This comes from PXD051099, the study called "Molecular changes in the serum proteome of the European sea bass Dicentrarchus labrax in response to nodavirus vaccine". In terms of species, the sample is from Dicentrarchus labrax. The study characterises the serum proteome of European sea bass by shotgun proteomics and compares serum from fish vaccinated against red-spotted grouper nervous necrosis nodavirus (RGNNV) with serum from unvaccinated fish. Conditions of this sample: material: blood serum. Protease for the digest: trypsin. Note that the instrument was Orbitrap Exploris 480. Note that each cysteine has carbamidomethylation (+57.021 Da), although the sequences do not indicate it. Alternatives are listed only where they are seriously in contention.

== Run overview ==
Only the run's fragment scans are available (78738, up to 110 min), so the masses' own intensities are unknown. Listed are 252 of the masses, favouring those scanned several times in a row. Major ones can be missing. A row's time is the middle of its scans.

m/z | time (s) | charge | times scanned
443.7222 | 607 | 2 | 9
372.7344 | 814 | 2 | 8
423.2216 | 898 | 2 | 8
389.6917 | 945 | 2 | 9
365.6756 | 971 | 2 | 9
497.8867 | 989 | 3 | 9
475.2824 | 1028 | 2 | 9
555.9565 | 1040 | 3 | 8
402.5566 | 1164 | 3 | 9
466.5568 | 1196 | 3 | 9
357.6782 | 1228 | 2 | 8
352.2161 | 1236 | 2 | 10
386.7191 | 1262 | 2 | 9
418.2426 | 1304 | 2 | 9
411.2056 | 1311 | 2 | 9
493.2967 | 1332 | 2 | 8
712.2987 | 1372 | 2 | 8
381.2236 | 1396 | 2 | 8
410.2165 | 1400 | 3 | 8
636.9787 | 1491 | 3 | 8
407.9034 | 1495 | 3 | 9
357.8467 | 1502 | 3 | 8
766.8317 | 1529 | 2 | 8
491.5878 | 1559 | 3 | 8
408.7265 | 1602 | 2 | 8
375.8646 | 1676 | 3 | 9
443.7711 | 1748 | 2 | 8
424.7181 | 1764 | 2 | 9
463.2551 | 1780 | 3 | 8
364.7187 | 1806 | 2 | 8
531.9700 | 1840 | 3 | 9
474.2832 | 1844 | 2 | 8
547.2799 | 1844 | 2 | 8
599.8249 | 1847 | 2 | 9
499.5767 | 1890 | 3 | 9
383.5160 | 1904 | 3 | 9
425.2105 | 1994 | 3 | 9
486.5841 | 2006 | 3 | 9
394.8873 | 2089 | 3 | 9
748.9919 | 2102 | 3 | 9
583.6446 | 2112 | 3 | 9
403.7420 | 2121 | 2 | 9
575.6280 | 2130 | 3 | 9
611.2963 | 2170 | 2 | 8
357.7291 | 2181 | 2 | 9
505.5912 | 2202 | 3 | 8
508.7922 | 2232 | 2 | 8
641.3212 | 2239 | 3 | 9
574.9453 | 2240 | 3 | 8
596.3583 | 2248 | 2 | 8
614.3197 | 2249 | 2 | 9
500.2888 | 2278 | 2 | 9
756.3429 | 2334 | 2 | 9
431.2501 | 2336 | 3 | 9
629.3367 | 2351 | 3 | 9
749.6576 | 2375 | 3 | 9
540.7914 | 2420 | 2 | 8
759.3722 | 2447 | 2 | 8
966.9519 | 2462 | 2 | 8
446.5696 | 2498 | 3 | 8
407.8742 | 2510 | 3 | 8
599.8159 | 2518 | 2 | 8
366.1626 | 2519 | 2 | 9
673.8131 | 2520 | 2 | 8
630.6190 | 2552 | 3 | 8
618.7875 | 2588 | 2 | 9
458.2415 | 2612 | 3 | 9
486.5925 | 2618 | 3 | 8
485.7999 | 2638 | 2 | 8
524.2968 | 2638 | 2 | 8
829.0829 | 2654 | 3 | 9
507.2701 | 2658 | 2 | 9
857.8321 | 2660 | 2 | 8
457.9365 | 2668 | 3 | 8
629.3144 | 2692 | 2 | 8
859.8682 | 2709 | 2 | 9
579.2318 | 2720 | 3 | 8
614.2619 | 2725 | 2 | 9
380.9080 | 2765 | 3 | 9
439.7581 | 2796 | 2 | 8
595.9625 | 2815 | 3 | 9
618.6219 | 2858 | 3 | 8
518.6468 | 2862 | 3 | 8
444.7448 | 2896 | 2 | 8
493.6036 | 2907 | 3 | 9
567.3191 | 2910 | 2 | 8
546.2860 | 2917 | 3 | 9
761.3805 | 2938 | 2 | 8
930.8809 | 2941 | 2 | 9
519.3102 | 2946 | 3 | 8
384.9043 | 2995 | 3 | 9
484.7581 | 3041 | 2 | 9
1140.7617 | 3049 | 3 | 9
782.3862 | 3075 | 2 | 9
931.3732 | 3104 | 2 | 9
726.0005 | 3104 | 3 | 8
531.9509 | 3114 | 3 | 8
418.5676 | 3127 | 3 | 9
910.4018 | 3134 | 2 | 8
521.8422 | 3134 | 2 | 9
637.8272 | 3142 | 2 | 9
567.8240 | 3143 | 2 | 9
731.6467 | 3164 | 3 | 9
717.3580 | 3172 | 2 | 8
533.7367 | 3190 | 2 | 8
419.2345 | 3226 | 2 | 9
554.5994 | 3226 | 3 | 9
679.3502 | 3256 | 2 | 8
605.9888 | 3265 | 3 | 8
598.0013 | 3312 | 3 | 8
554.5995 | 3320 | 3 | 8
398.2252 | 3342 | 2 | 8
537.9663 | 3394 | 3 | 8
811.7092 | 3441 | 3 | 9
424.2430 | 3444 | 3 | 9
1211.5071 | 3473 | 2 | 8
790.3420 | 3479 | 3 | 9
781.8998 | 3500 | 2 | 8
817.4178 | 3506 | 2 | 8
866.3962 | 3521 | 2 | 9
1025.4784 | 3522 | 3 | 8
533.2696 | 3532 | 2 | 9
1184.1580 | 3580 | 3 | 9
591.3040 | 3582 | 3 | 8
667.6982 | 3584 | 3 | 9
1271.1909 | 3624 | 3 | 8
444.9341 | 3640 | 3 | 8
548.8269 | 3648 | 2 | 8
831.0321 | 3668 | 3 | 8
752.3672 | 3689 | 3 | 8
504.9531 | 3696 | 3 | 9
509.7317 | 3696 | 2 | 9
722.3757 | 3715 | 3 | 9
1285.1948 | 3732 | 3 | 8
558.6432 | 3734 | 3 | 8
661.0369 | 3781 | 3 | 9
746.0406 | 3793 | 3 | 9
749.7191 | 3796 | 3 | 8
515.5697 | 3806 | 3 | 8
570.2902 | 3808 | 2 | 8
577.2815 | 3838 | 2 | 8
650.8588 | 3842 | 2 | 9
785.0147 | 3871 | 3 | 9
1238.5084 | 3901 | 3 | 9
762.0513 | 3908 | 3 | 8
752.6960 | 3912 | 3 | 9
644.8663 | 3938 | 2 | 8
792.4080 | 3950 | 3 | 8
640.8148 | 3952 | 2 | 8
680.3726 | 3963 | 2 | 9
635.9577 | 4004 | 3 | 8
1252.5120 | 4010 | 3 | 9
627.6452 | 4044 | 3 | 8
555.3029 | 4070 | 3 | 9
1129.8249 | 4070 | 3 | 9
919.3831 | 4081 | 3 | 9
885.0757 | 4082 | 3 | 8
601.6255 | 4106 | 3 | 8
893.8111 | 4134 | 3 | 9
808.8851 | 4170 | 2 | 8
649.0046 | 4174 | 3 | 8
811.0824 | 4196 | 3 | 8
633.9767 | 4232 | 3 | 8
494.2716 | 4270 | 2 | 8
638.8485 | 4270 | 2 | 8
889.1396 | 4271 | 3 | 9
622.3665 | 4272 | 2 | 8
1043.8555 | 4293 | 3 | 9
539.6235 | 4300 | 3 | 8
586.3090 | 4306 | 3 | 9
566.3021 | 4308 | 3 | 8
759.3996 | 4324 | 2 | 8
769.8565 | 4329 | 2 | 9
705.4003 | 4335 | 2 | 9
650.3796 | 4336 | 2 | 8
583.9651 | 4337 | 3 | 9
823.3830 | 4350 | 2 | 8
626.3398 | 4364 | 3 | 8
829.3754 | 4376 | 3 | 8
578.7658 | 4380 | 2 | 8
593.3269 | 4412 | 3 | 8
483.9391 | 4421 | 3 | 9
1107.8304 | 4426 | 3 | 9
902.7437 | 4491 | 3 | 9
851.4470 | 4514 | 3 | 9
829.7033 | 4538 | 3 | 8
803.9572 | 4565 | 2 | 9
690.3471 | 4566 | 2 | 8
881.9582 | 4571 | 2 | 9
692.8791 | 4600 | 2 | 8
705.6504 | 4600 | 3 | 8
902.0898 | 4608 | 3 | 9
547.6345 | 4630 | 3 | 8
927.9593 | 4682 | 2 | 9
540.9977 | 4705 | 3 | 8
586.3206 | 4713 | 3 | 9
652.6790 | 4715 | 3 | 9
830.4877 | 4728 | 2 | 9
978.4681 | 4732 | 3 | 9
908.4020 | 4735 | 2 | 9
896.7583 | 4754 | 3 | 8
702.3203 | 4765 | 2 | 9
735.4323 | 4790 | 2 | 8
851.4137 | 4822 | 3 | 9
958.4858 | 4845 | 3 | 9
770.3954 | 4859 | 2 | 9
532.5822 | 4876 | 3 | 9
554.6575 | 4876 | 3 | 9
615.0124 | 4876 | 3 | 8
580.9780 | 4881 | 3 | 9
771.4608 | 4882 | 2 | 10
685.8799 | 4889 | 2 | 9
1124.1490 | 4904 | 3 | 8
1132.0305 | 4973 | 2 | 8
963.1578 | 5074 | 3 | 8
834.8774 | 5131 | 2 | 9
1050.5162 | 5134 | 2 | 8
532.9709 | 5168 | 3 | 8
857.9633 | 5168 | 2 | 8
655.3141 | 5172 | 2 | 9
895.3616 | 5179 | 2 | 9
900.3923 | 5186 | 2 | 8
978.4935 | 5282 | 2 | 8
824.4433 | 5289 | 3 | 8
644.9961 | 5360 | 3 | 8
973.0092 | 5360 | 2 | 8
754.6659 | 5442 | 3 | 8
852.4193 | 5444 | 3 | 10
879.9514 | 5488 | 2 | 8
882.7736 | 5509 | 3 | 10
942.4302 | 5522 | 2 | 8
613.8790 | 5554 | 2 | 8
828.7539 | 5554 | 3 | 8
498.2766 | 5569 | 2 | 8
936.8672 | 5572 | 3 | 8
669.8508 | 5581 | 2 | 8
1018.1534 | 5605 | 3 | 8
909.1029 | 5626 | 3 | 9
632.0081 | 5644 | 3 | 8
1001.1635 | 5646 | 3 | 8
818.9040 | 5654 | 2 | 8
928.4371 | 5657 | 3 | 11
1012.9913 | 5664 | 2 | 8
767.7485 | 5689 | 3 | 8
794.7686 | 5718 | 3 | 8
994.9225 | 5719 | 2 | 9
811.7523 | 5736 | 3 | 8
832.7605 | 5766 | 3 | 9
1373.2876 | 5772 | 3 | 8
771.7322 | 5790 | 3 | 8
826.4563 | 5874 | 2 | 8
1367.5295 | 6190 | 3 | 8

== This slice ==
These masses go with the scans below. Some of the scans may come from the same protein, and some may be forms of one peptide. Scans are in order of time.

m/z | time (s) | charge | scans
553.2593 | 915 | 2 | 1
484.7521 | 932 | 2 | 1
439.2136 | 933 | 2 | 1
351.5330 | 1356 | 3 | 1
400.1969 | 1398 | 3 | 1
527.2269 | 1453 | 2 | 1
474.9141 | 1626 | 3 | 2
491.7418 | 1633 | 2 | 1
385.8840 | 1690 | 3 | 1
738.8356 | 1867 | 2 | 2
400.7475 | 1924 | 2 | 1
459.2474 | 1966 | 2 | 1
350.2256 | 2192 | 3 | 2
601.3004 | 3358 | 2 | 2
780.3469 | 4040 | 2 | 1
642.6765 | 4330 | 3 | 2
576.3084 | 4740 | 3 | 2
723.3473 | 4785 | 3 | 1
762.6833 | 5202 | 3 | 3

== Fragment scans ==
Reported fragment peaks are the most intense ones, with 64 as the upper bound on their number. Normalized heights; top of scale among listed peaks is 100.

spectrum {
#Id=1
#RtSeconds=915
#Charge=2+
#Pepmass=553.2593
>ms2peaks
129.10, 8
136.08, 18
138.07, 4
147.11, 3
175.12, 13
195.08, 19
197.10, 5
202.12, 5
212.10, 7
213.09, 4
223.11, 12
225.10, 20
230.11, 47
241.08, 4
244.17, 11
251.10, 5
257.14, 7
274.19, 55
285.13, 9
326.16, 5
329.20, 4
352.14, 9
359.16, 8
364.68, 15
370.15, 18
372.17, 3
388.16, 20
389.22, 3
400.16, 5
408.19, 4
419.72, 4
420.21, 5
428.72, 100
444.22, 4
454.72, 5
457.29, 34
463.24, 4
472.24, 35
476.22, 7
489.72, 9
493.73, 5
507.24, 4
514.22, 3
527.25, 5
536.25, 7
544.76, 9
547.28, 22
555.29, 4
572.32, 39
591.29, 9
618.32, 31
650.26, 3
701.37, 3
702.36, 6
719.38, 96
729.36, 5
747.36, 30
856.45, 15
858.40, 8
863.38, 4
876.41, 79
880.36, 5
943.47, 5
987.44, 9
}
Shortlist:
- TQEEAGTDVR, probability 99%
Peak annotations: 876.41 [y8]; 274.19 [y2]; 230.11 [b2]; 618.32 [y6]; 747.36 [y7]; 547.28 [y5]; 175.12 [y1]; 987.44 [y9-NH3]; 858.40 [y8-H2O]; 359.16 [b3]; 212.10 [b2-H2O]; 202.12 [a2]; 729.36 [y7-H2O]; 493.73 [y9-H2O++]; 213.09 [b2-NH3]

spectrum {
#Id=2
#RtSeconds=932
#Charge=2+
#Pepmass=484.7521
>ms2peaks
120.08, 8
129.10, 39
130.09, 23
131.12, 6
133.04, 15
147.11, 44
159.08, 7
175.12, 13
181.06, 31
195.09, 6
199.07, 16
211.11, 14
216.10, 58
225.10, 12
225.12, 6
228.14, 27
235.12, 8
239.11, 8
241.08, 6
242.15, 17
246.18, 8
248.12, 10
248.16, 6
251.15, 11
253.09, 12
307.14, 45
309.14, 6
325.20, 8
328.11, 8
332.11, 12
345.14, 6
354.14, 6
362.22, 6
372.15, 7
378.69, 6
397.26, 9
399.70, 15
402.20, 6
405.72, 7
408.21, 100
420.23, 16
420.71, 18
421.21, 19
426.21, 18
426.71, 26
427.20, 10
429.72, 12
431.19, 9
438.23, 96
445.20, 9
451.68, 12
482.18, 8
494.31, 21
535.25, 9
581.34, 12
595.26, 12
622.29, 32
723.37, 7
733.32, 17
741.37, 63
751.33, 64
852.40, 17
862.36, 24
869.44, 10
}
Shortlist:
- VQCSPHLK, probability 99%
Peak annotations: 741.37 [y6]; 147.11 [y1]; 129.10 [y1-H2O]; 228.14 [b2]; 426.71 [y7-NH3++]; 130.09 [y1-NH3]; 494.31 [y4]; 426.21 [y7-H2O++]; 852.40 [y7-NH3]; 133.04 [immonium C(cam)]; 211.11 [b2-NH3]; 581.34 [y5]; 869.44 [y7]; 397.26 [y3]; 482.18 [internal CSPH]; 723.37 [y6-H2O]
Likely interfering peptide: SQESDLCK [z=2] - 216.10 [b2]; 307.14 [y2]; 345.14 [b3]; 420.23 [y3]; 535.25 [y4]; 622.29 [y5]; 751.33 [y6]

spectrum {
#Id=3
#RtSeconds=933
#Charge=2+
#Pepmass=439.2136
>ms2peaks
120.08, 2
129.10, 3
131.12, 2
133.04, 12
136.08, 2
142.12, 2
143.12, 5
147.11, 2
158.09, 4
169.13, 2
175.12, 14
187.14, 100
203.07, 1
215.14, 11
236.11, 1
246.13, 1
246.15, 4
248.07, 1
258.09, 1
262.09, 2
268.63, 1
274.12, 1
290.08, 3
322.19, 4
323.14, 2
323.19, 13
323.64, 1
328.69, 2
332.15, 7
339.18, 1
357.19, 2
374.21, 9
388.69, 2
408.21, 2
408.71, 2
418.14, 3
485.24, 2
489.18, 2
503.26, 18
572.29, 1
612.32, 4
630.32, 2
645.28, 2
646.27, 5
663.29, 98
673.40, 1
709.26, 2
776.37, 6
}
Shortlist:
- TLCEQAR, probability 99%
Peak annotations: 187.14 [a2]; 663.29 [y5]; 503.26 [y4]; 175.12 [y1]; 133.04 [immonium C(cam)]; 215.14 [b2]; 374.21 [y3]; 332.15 [y5++]; 776.37 [y6]; 646.27 [y5-NH3]; 246.15 [y2]; 158.09 [y1-NH3]; 418.14 [internal CEQ]; 290.08 [internal CE]; 357.19 [y3-NH3]; 388.69 [y6++]; 262.09 [internal CE-CO]; 485.24 [y4-H2O]; 323.14 [y5-H2O++]; 489.18 [internal CEQA]; 645.28 [y5-H2O]; 323.64 [y5-NH3++]; 274.12 [internal LC]; 246.13 [internal LC-CO]

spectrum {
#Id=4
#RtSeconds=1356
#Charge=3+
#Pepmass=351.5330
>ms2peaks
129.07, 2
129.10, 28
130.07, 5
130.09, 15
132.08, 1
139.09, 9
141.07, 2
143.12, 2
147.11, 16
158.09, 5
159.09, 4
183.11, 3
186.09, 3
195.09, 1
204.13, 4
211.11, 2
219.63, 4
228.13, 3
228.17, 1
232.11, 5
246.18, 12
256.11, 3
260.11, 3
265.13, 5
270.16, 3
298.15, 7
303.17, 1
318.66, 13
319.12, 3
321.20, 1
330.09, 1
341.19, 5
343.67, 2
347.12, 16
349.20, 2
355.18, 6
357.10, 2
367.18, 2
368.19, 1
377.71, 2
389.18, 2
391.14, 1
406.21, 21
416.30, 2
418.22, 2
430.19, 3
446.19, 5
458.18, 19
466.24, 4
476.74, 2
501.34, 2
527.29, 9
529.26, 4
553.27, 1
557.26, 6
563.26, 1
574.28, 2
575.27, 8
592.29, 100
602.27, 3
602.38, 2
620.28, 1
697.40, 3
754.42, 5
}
Shortlist:
- LNAGGLSVHGK, probability 99%
Peak annotations: 129.10 [y1-H2O]; 147.11 [y1]; 130.09 [y1-NH3]; 527.29 [y5]; 341.19 [y3]; 754.42 [y8]; 204.13 [y2]; 228.13 [b2]; 697.40 [y7]; 377.71 [y8++]; 211.11 [b2-NH3]; 349.20 [y7++]

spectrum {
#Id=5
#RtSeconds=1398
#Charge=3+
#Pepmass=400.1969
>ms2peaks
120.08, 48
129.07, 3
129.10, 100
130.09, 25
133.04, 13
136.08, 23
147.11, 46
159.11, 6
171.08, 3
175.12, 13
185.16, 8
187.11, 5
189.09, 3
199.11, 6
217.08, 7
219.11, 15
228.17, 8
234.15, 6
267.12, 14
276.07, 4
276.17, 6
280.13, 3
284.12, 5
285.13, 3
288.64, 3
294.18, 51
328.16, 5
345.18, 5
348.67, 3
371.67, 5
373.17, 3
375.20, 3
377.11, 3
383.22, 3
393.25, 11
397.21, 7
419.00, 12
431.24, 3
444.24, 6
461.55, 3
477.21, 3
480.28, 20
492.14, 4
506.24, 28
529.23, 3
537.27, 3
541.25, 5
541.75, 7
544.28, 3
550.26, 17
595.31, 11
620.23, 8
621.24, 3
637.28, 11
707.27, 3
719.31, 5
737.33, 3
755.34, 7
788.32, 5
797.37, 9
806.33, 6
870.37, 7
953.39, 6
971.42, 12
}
Shortlist:
- VKTDCDSVFK, probability 99%
Peak annotations: 129.10 [y1-H2O]; 294.18 [y2]; 120.08 [immonium F]; 147.11 [y1]; 130.09 [y1-NH3]; 480.28 [y4]; 550.26 [y9++]; 133.04 [immonium C(cam)]; 971.42 [y8]; 393.25 [y3]; 595.31 [y5]; 228.17 [b2]; 217.08 [internal TD]; 541.75 [y9-NH3++]; 870.37 [y7]; 755.34 [y6]; 806.33 [b7]; 444.24 [b4]; 159.11 [internal SV-CO]; 276.17 [y2-H2O]; 541.25 [y9-H2O++]; 345.18 [internal KTD]; 187.11 [internal SV]; 788.32 [b7-H2O]; 719.31 [b6]; 276.07 [internal DC]; 492.14 [internal TDCD]; 189.09 [internal TD-CO]; 377.11 [internal TDC]; 737.33 [y6-H2O]

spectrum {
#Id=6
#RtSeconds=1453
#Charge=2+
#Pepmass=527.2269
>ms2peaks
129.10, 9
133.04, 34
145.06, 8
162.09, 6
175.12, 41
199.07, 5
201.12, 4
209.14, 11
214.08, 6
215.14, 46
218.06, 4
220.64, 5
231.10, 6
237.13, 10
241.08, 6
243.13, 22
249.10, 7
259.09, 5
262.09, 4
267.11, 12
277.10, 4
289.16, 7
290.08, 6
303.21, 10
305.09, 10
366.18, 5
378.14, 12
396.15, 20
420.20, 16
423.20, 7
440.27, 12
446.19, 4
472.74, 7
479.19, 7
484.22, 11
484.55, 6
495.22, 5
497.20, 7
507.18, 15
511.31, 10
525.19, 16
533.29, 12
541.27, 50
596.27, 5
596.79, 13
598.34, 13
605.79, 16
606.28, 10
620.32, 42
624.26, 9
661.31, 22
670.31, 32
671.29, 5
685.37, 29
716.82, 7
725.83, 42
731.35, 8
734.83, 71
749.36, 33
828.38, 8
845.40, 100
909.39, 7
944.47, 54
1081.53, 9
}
Shortlist:
- SGCESLMNR, probability 99%
Peak annotations: 620.32 [y5]; 175.12 [y1]; 133.04 [immonium C(cam)]; 749.36 [y6]; 420.20 [y3]; 533.29 [y4]; 305.09 [b3]; 731.35 [y6-H2O]; 145.06 [b2]; 909.39 [y7]; 289.16 [y2]; 366.18 [y6-H2O++]; 446.19 [y7-H2O++]; 277.10 [a3]

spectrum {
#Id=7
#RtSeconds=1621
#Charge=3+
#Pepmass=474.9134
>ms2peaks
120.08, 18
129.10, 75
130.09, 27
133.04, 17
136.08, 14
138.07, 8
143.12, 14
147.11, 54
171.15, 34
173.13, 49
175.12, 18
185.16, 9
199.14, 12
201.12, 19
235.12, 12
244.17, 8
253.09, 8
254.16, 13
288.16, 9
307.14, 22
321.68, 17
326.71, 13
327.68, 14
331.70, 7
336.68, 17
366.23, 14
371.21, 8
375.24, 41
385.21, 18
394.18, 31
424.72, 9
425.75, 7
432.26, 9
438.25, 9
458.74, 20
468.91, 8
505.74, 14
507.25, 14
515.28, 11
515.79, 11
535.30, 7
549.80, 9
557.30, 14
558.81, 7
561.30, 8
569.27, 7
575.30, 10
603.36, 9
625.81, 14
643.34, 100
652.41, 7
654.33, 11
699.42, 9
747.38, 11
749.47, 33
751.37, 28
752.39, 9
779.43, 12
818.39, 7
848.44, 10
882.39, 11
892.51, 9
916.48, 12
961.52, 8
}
Shortlist:
- HPRPSPPFLSCK, probability 99%
Peak annotations: 643.34 [y11++]; 129.10 [y1-H2O]; 147.11 [y1]; 173.13 [internal LS-CO]; 394.18 [y3]; 130.09 [y1-NH3]; 307.14 [y2]; 458.74 [b8++]; 201.12 [internal LS]; 120.08 [immonium F]; 385.21 [b7++]; 133.04 [immonium C(cam)]; 336.68 [b6++]; 557.30 [b5-H2O]; 327.68 [b6-H2O++]; 507.25 [y4]; 254.16 [internal PR]; 916.48 [b8]; 235.12 [b2]; 654.33 [y5]; 515.79 [b9++ M+1]; 515.28 [b9++]; 848.44 [y7]; 575.30 [b5]; 549.80 [b10-H2O++]; 288.16 [b5++]; 752.39 [b7-NH3]; 438.25 [internal PRPS]; 424.72 [y7++]; 468.91 [precursor-H2O+++]; 535.30 [internal PRPSP]; 558.81 [b10++]

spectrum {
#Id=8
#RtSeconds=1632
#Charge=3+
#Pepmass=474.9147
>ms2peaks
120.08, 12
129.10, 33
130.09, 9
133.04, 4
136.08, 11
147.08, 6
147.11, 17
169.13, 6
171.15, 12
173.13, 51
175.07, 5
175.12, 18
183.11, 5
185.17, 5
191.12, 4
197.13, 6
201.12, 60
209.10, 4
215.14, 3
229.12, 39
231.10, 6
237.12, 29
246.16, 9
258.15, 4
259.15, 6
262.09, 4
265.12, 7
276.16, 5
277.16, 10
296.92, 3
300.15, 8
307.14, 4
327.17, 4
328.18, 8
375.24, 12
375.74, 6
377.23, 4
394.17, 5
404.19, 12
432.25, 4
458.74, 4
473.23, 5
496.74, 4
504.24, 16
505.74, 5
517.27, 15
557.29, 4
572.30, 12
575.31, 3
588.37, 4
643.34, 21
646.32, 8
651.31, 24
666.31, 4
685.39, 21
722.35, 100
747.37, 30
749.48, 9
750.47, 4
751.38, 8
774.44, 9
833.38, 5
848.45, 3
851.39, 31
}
Same precursor as scan 7 and at about the same time. Recurring here: scan 7's b5, b8++, y1, y2, y3 and y11++.
Shortlist:
- HPRPSPPFLSCK, probability 90%
Peak annotations: 129.10 [y1-H2O]; 643.34 [y11++]; 147.11 [y1]; 120.08 [immonium F]; 130.09 [y1-NH3]; 751.38 [y6]; 394.17 [y3]; 458.74 [b8++]; 307.14 [y2]; 133.04 [immonium C(cam)]; 557.29 [b5-H2O]; 575.31 [b5]

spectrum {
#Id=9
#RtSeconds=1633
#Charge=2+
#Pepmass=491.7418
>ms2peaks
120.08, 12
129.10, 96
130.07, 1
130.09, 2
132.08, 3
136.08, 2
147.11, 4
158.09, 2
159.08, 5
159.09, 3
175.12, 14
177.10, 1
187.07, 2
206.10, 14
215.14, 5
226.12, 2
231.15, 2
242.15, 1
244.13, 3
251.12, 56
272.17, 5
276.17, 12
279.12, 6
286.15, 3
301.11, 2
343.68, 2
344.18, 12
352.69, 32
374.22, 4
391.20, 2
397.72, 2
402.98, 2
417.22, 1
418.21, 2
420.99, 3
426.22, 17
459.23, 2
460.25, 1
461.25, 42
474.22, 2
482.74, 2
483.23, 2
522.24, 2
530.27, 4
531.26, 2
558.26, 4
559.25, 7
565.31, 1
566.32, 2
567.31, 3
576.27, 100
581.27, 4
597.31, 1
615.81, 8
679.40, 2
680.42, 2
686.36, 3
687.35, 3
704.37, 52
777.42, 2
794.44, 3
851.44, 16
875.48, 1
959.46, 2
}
Shortlist:
- KDFANMTR, probability 55%
- something unlisted, probability 45%
Peak annotations: 576.27 [b5]; 175.12 [y1]; 120.08 [immonium F]; 276.17 [y2]; 559.25 [b5-NH3]; 558.26 [b5-H2O]; 244.13 [b2]; 226.12 [b2-H2O]; 158.09 [y1-NH3]; 483.23 [precursor-NH3++]; 482.74 [precursor-H2O++]; 391.20 [b3]

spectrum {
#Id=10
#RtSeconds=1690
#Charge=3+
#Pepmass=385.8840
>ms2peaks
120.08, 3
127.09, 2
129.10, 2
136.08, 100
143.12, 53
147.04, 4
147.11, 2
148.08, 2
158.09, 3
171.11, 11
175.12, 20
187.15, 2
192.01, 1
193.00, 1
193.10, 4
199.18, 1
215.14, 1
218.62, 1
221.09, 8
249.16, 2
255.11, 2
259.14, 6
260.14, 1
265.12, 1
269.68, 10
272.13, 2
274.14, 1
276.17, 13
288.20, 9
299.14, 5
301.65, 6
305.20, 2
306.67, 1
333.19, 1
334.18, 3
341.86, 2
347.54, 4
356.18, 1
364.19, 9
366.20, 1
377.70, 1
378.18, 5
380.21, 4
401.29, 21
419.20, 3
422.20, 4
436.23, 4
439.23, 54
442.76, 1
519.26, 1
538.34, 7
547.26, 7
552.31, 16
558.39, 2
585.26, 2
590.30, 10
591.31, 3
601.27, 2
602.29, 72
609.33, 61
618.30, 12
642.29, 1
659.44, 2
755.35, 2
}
Shortlist:
- DRFQAHLLR, probability 99%
Peak annotations: 401.29 [y3]; 175.12 [y1]; 618.30 [b5]; 590.30 [a5]; 269.68 [y4++]; 288.20 [y2]; 547.26 [b4]; 538.34 [y4]; 378.18 [b6++]; 380.21 [precursor-NH3+++]; 347.54 [y8+++]; 419.20 [b3]; 158.09 [y1-NH3]; 120.08 [immonium F]; 272.13 [b2]; 255.11 [b2-NH3]; 755.35 [b6]; 601.27 [b5-NH3]; 305.20 [y5++]; 442.76 [y7++]; 519.26 [a4]; 274.14 [b4++]

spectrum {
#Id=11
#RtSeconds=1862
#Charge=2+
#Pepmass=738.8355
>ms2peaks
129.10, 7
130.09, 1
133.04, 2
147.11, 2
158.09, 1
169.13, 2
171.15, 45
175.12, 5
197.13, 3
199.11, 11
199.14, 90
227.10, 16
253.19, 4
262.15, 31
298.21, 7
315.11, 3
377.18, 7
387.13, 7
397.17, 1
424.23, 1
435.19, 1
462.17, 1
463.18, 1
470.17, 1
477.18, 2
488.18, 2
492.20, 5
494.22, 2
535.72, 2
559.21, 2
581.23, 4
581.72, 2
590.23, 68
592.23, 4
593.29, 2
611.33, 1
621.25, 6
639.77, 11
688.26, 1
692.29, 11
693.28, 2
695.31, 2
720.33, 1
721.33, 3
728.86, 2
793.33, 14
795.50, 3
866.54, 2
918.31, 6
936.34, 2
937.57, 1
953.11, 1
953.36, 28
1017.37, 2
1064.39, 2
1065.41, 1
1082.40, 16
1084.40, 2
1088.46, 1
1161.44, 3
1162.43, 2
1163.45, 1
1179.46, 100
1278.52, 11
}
Shortlist:
- VVVPECTAEDDSR, probability 99%
Peak annotations: 1179.46 [y10]; 199.14 [b2]; 590.23 [y10++]; 171.15 [a2]; 262.15 [y2]; 953.36 [y8]; 227.10 [internal PE]; 1082.40 [y9]; 793.33 [y7]; 692.29 [y6]; 199.11 [internal PE-CO]; 639.77 [y11++]; 1278.52 [y11]; 387.13 [internal PEC]; 298.21 [b3]; 377.18 [y3]; 621.25 [y5]; 492.20 [y4]; 175.12 [y1]; 581.23 [y10-H2O++]; 1161.44 [y10-H2O]; 197.13 [internal VP]; 169.13 [internal VP-CO]; 488.18 [internal PECT]; 581.72 [y10-NH3++]; 1162.43 [y10-NH3]; 477.18 [y8++]; 1064.39 [y9-H2O]; 936.34 [y8-NH3]; 133.04 [immonium C(cam)]; 559.21 [internal PECTA]; 397.17 [y7++]; 158.09 [y1-NH3]; 688.26 [internal PECTAE]

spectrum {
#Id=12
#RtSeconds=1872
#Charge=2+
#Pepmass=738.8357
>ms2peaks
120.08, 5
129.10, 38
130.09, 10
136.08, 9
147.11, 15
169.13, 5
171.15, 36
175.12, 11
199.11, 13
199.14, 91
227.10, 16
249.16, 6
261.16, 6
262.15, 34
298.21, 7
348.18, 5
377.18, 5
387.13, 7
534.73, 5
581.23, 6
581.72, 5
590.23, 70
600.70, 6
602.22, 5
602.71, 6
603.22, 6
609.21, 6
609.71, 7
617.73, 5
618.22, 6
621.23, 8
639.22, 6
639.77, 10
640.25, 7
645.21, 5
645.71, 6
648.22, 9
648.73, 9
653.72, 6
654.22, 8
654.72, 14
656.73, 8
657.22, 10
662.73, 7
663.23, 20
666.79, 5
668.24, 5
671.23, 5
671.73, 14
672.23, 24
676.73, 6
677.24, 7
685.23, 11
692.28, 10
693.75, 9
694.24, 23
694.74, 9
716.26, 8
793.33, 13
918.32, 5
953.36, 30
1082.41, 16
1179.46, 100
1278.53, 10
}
Same precursor as scan 11 and at about the same time. The peaks in common include scan 11's y3, y6, y7, y8, y9, y10, y10++ and y11.
Shortlist:
- VVVPECTAEDDSR, probability 99%
Peak annotations: 1179.46 [y10]; 199.14 [b2]; 590.23 [y10++]; 171.15 [a2]; 262.15 [y2]; 953.36 [y8]; 1082.41 [y9]; 227.10 [internal PE]; 793.33 [y7]; 199.11 [internal PE-CO]; 175.12 [y1]; 1278.53 [y11]; 692.28 [y6]; 387.13 [internal PEC]; 298.21 [b3]; 581.23 [y10-H2O++]; 581.72 [y10-NH3++]; 377.18 [y3]

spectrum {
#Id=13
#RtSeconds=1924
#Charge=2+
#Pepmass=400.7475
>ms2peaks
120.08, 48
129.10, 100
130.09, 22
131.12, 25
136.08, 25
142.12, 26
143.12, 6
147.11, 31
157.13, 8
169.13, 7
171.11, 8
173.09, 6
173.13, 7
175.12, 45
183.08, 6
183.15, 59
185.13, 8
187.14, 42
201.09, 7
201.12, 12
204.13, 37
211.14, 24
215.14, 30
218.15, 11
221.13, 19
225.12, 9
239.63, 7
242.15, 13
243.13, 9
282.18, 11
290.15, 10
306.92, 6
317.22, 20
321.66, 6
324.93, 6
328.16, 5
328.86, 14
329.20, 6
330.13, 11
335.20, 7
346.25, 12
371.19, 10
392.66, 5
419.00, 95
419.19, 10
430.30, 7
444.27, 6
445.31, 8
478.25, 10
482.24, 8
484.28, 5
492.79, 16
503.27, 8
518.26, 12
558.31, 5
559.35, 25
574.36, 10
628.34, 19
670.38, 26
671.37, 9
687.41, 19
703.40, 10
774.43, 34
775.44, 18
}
Shortlist:
- LQEILGK, probability 50%
- LQEIIGK, probability 50%
Mass alone cannot separate the I and L versions.
Peak annotations for the first candidate: 129.10 [y1-H2O]; 204.13 [y2]; 147.11 [y1]; 670.38 [y6-NH3]; 559.35 [y5]; 130.09 [y1-NH3]; 317.22 [y3]; 687.41 [y6]; 242.15 [b2]; 371.19 [b3]; 225.12 [b2-NH3]; 430.30 [y4]; 335.20 [y6-H2O++]; 484.28 [b4]
Likely interfering peptide: ITPLAEEVKAK [z=3] - 215.14 [b2]; 218.15 [y2]; 346.25 [y3]; 445.31 [y4]; 574.36 [y5]; 703.40 [y6]

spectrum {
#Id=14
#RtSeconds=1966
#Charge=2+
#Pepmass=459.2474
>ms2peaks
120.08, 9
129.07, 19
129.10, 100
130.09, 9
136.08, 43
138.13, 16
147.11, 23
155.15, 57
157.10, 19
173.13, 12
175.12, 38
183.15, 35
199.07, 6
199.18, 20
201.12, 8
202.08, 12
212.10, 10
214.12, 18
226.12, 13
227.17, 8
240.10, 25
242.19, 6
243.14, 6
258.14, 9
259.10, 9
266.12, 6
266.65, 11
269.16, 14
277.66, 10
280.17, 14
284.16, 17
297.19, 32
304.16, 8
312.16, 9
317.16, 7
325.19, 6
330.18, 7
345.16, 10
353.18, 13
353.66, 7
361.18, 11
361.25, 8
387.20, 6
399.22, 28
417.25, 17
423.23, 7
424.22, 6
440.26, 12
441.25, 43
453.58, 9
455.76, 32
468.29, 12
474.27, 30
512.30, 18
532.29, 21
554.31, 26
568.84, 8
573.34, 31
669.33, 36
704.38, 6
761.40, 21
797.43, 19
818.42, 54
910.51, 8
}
Shortlist:
- VGGMVIADR, probability 99%
Peak annotations: 129.10 [a2]; 818.42 [y8]; 175.12 [y1]; 573.34 [y5]; 474.27 [y4]; 761.40 [y7]; 157.10 [b2]; 214.12 [b3]; 361.18 [y3]; 345.16 [b4]; 317.16 [a4]; 704.38 [y6]

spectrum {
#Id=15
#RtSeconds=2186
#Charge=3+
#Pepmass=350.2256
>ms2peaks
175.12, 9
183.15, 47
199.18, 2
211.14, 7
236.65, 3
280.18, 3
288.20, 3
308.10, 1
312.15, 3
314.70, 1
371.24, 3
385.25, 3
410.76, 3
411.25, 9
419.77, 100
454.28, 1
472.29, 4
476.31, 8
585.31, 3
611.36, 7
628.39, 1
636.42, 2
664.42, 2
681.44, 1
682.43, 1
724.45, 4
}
Shortlist:
- LPLRPPSLR, probability 65%
- something unlisted, probability 35%
Peak annotations: 419.77 [y7++]; 183.15 [a2]; 411.25 [y7-NH3++]; 175.12 [y1]; 211.14 [b2]; 472.29 [y4]; 410.76 [y7-H2O++]; 288.20 [y2]; 280.18 [y7+++]; 236.65 [y4++]; 454.28 [y4-H2O]

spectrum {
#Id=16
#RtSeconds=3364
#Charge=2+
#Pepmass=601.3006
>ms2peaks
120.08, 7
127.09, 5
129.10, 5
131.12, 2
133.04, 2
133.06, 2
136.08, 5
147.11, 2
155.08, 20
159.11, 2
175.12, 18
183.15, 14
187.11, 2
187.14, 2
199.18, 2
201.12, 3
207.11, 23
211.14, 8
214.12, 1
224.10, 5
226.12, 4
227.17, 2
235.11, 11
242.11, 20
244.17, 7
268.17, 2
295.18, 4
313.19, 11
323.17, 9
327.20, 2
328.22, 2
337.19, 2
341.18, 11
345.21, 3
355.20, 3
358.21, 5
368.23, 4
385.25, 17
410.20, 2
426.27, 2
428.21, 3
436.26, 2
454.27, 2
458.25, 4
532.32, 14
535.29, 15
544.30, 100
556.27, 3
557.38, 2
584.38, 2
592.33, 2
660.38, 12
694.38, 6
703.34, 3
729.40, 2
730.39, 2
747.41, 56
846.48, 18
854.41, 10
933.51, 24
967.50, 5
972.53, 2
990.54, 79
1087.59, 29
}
Shortlist:
- SFLCSVYTPK, probability 90%
Peak annotations: 207.11 [a2]; 235.11 [b2]; 854.41 [y7]; 244.17 [y2]; 120.08 [immonium F]; 694.38 [y6]; 136.08 [immonium Y]; 967.50 [y8]; 129.10 [y1-H2O]; 295.18 [y5-H2O++]; 345.21 [y3]; 147.11 [y1]; 133.04 [immonium C(cam)]; 327.20 [y3-H2O]
Likely interfering peptide: IPGSVSQFPLR [z=2] - 175.12 [y1]; 211.14 [b2]; 268.17 [b3]; 355.20 [b4]; 385.25 [y3]; 454.27 [b5]; 532.32 [y4]; 660.38 [y5]; 747.41 [y6]; 846.48 [y7]; 933.51 [y8]; 990.54 [y9]; 1087.59 [y10]

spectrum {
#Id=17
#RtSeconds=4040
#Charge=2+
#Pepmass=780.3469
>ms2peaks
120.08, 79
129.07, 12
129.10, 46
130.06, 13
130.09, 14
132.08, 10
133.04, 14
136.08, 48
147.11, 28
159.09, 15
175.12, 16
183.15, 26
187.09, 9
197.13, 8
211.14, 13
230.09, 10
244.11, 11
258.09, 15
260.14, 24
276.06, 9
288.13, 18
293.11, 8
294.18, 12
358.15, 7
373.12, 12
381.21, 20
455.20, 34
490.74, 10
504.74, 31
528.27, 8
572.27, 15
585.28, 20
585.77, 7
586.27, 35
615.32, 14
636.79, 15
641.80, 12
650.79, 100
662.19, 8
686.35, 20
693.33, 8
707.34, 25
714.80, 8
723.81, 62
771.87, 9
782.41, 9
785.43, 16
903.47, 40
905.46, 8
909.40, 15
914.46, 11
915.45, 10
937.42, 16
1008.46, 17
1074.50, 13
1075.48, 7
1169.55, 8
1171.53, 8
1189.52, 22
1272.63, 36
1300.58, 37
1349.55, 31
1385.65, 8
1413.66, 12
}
Shortlist:
- LPCDCEVASFSFK, probability 99%
Peak annotations: 120.08 [immonium F]; 723.81 [y12++]; 129.10 [y1-H2O]; 1349.55 [y11]; 147.11 [y1]; 183.15 [a2]; 1189.52 [y10]; 381.21 [y3]; 686.35 [y6]; 785.43 [y7]; 130.09 [y1-NH3]; 615.32 [y5]; 133.04 [immonium C(cam)]; 1074.50 [y9]; 211.14 [b2]; 373.12 [internal PCD]; 294.18 [y2]; 914.46 [y8]; 662.19 [internal PCDCE]; 714.80 [y12-H2O++]

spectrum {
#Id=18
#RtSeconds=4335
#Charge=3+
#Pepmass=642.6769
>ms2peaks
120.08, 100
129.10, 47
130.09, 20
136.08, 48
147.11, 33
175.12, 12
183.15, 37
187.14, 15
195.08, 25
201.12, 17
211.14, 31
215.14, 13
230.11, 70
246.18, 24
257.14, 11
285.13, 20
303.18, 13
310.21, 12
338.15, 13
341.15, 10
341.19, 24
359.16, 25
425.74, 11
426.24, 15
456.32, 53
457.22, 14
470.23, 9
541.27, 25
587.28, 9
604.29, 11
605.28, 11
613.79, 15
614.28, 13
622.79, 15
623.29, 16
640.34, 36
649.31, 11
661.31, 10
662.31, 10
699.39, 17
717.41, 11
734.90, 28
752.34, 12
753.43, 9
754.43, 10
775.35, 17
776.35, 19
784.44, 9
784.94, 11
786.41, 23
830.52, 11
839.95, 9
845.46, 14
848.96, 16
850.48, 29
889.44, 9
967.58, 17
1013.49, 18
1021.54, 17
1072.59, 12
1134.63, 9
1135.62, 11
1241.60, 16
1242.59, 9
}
Shortlist:
- TQEVAGMELHQFVPLVK, probability 99%
Peak annotations: 120.08 [immonium F]; 230.11 [b2]; 456.32 [y4]; 129.10 [y1-H2O]; 147.11 [y1]; 734.90 [y13++]; 359.16 [b3]; 246.18 [y2]; 130.09 [y1-NH3]; 699.39 [y12++]; 967.58 [y8]; 848.96 [y15++]; 310.21 [internal VPL]; 784.94 [y14++ M+1]; 341.15 [b3-H2O]; 784.44 [y14++]; 839.95 [y15-H2O++]

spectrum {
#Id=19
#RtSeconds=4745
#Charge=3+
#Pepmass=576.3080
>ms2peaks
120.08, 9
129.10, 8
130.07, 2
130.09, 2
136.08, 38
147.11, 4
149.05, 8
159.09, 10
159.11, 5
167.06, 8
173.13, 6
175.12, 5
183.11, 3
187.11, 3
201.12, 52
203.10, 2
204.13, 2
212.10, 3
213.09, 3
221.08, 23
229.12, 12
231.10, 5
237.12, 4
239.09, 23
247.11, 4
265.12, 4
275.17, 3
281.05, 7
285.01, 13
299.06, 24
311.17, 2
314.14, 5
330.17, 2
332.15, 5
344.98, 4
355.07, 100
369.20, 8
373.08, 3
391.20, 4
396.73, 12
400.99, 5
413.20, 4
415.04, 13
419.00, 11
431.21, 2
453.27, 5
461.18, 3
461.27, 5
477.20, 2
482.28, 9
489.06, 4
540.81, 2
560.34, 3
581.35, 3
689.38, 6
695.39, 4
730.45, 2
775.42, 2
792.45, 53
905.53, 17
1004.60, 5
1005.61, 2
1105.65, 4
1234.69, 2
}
Shortlist:
- DLYTETVLPNVLGHR, probability 99%
Peak annotations: 792.45 [y7]; 201.12 [a2]; 136.08 [immonium Y]; 905.53 [y8]; 229.12 [b2]; 396.73 [y7++]; 482.28 [y4]; 369.20 [y3]; 453.27 [y8++]; 332.15 [internal TET]; 175.12 [y1]; 314.14 [internal TET-H2O]; 1004.60 [y9]; 695.39 [y6]; 1105.65 [y10]; 581.35 [y5]; 1234.69 [y11]; 775.42 [y7-NH3]; 330.17 [internal ETV]; 431.21 [internal TETV]; 311.17 [internal PNV]

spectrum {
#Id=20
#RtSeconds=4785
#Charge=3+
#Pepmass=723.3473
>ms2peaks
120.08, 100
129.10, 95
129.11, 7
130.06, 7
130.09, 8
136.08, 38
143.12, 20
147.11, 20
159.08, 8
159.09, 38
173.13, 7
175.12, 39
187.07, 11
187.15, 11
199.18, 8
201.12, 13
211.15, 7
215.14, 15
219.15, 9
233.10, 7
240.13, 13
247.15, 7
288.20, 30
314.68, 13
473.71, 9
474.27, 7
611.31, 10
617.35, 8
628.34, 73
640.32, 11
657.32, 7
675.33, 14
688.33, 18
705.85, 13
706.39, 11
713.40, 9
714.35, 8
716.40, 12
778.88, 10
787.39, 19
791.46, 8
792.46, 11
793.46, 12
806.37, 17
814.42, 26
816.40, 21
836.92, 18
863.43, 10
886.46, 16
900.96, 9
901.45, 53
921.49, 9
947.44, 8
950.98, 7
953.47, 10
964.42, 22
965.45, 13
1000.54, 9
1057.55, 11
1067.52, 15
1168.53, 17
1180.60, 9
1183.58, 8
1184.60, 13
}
Shortlist:
- KGCESLMTGFGVSWPNELR, probability 90%
Peak annotations: 120.08 [immonium F]; 628.34 [y5]; 901.45 [y7]; 175.12 [y1]; 159.09 [immonium W]; 288.20 [y2]; 814.42 [y6]; 964.42 [b9]; 1168.53 [b11]; 314.68 [y5++]; 201.12 [internal SL]; 1057.55 [y9]; 611.31 [y5-NH3]; 473.71 [b9-H2O++]; 1000.54 [y8]; 159.08 [internal TG]; 233.10 [internal MT]; 129.11 [immonium R]; 173.13 [internal SL-CO]

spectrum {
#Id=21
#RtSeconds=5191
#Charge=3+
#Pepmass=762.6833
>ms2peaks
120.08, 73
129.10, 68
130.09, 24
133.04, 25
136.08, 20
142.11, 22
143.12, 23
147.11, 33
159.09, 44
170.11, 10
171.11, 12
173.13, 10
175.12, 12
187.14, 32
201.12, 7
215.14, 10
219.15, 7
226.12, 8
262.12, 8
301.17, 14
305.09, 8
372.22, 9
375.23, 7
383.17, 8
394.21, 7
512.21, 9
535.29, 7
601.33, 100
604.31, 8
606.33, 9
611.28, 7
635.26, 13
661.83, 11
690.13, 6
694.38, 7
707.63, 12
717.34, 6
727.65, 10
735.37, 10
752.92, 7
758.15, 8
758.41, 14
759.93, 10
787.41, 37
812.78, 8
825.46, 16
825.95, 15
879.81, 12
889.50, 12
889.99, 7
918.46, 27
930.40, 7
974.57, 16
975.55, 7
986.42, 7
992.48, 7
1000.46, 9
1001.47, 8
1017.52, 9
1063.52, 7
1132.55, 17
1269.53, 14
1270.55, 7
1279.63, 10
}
Shortlist:
- SGCESLMNKFDVMWPESLR, probability 99%
Peak annotations: 601.33 [y5]; 120.08 [immonium F]; 159.09 [immonium W]; 787.41 [y6]; 918.46 [y7]; 133.04 [immonium C(cam)]; 1132.55 [y9]; 301.17 [y5++]; 1269.53 [b11]; 175.12 [y1]; 1279.63 [y10]; 1017.52 [y8]; 305.09 [b3]; 394.21 [y6++]; 375.23 [y3]

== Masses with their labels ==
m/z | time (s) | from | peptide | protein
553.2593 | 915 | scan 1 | TQEEAGTDVR | FZ domain-containing protein (A0A8C4H0P9)
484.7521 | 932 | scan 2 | VQCSPHLK | FZ domain-containing protein (A0A8C4H0P9)
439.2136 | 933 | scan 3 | TLCEQAR | FZ domain-containing protein (A0A8C4H0P9)
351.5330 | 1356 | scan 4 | LNAGGLSVHGK | FZ domain-containing protein (A0A8C4H0P9)
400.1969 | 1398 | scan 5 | VKTDCDSVFK | FZ domain-containing protein (A0A8C4H0P9)
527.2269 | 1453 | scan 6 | SGCESLMNR | FZ domain-containing protein (A0A8C4H0P9)
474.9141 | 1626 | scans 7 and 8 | HPRPSPPFLSCK | complement subcomponent C1r (A0A8C4GRT1)
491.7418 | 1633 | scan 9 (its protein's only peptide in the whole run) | KDFANMTR (uncertain) | lrfn5a, if the peptide is right (rests on one peptide)
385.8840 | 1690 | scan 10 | DRFQAHLLR | FZ domain-containing protein (A0A8C4H0P9)
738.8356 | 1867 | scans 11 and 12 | VVVPECTAEDDSR | FZ domain-containing protein (A0A8C4H0P9)
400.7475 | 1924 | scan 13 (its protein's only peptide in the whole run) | LQEILGK (I or L uncertain) | E1 ubiquitin-activating enzyme (A0A8C4HKC1) (rests on one peptide)
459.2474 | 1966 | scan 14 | VGGMVIADR | complement subcomponent C1r (A0A8C4GRT1)
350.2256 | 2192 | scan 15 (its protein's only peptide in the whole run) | LPLRPPSLR (uncertain) | Voltage-dependent T-type calcium channel subunit alpha-1H (A0A8C4IV33), if the peptide is right (rests on one peptide)
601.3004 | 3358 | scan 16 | SFLCSVYTPK | FZ domain-containing protein (A0A8C4H0P9)
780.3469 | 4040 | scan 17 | LPCDCEVASFSFK | FZ domain-containing protein (A0A8C4H0P9)
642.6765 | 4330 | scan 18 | TQEVAGMELHQFVPLVK | FZ domain-containing protein (A0A8C4H0P9)
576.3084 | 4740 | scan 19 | DLYTETVLPNVLGHR | FZ domain-containing protein (A0A8C4H0P9)
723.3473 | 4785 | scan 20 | KGCESLMTGFGVSWPNELR | FZ domain-containing protein (A0A8C4H0P9)
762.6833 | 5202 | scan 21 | SGCESLMNKFDVMWPESLR | FZ domain-containing protein (A0A8C4H0P9)

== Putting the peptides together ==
- Scans 1, 2, 3, 4, 5, 6, 10, 11, 12, 16, 17, 18, 19, 20 and 21: 14 peptides of FZ domain-containing protein (LOC127366462, A0A8C4H0P9). These scans cover residues 77-89, 100-109, 171-205, 217-242, 277-301, 345-353, 463-481, 509-519 and 634-655 of its 663 residues.
- Scans 7, 8 and 14: 2 peptides of complement subcomponent C1r (A0A8C4GRT1). These scans cover residues 202-213 and 452-460 of its 674 residues.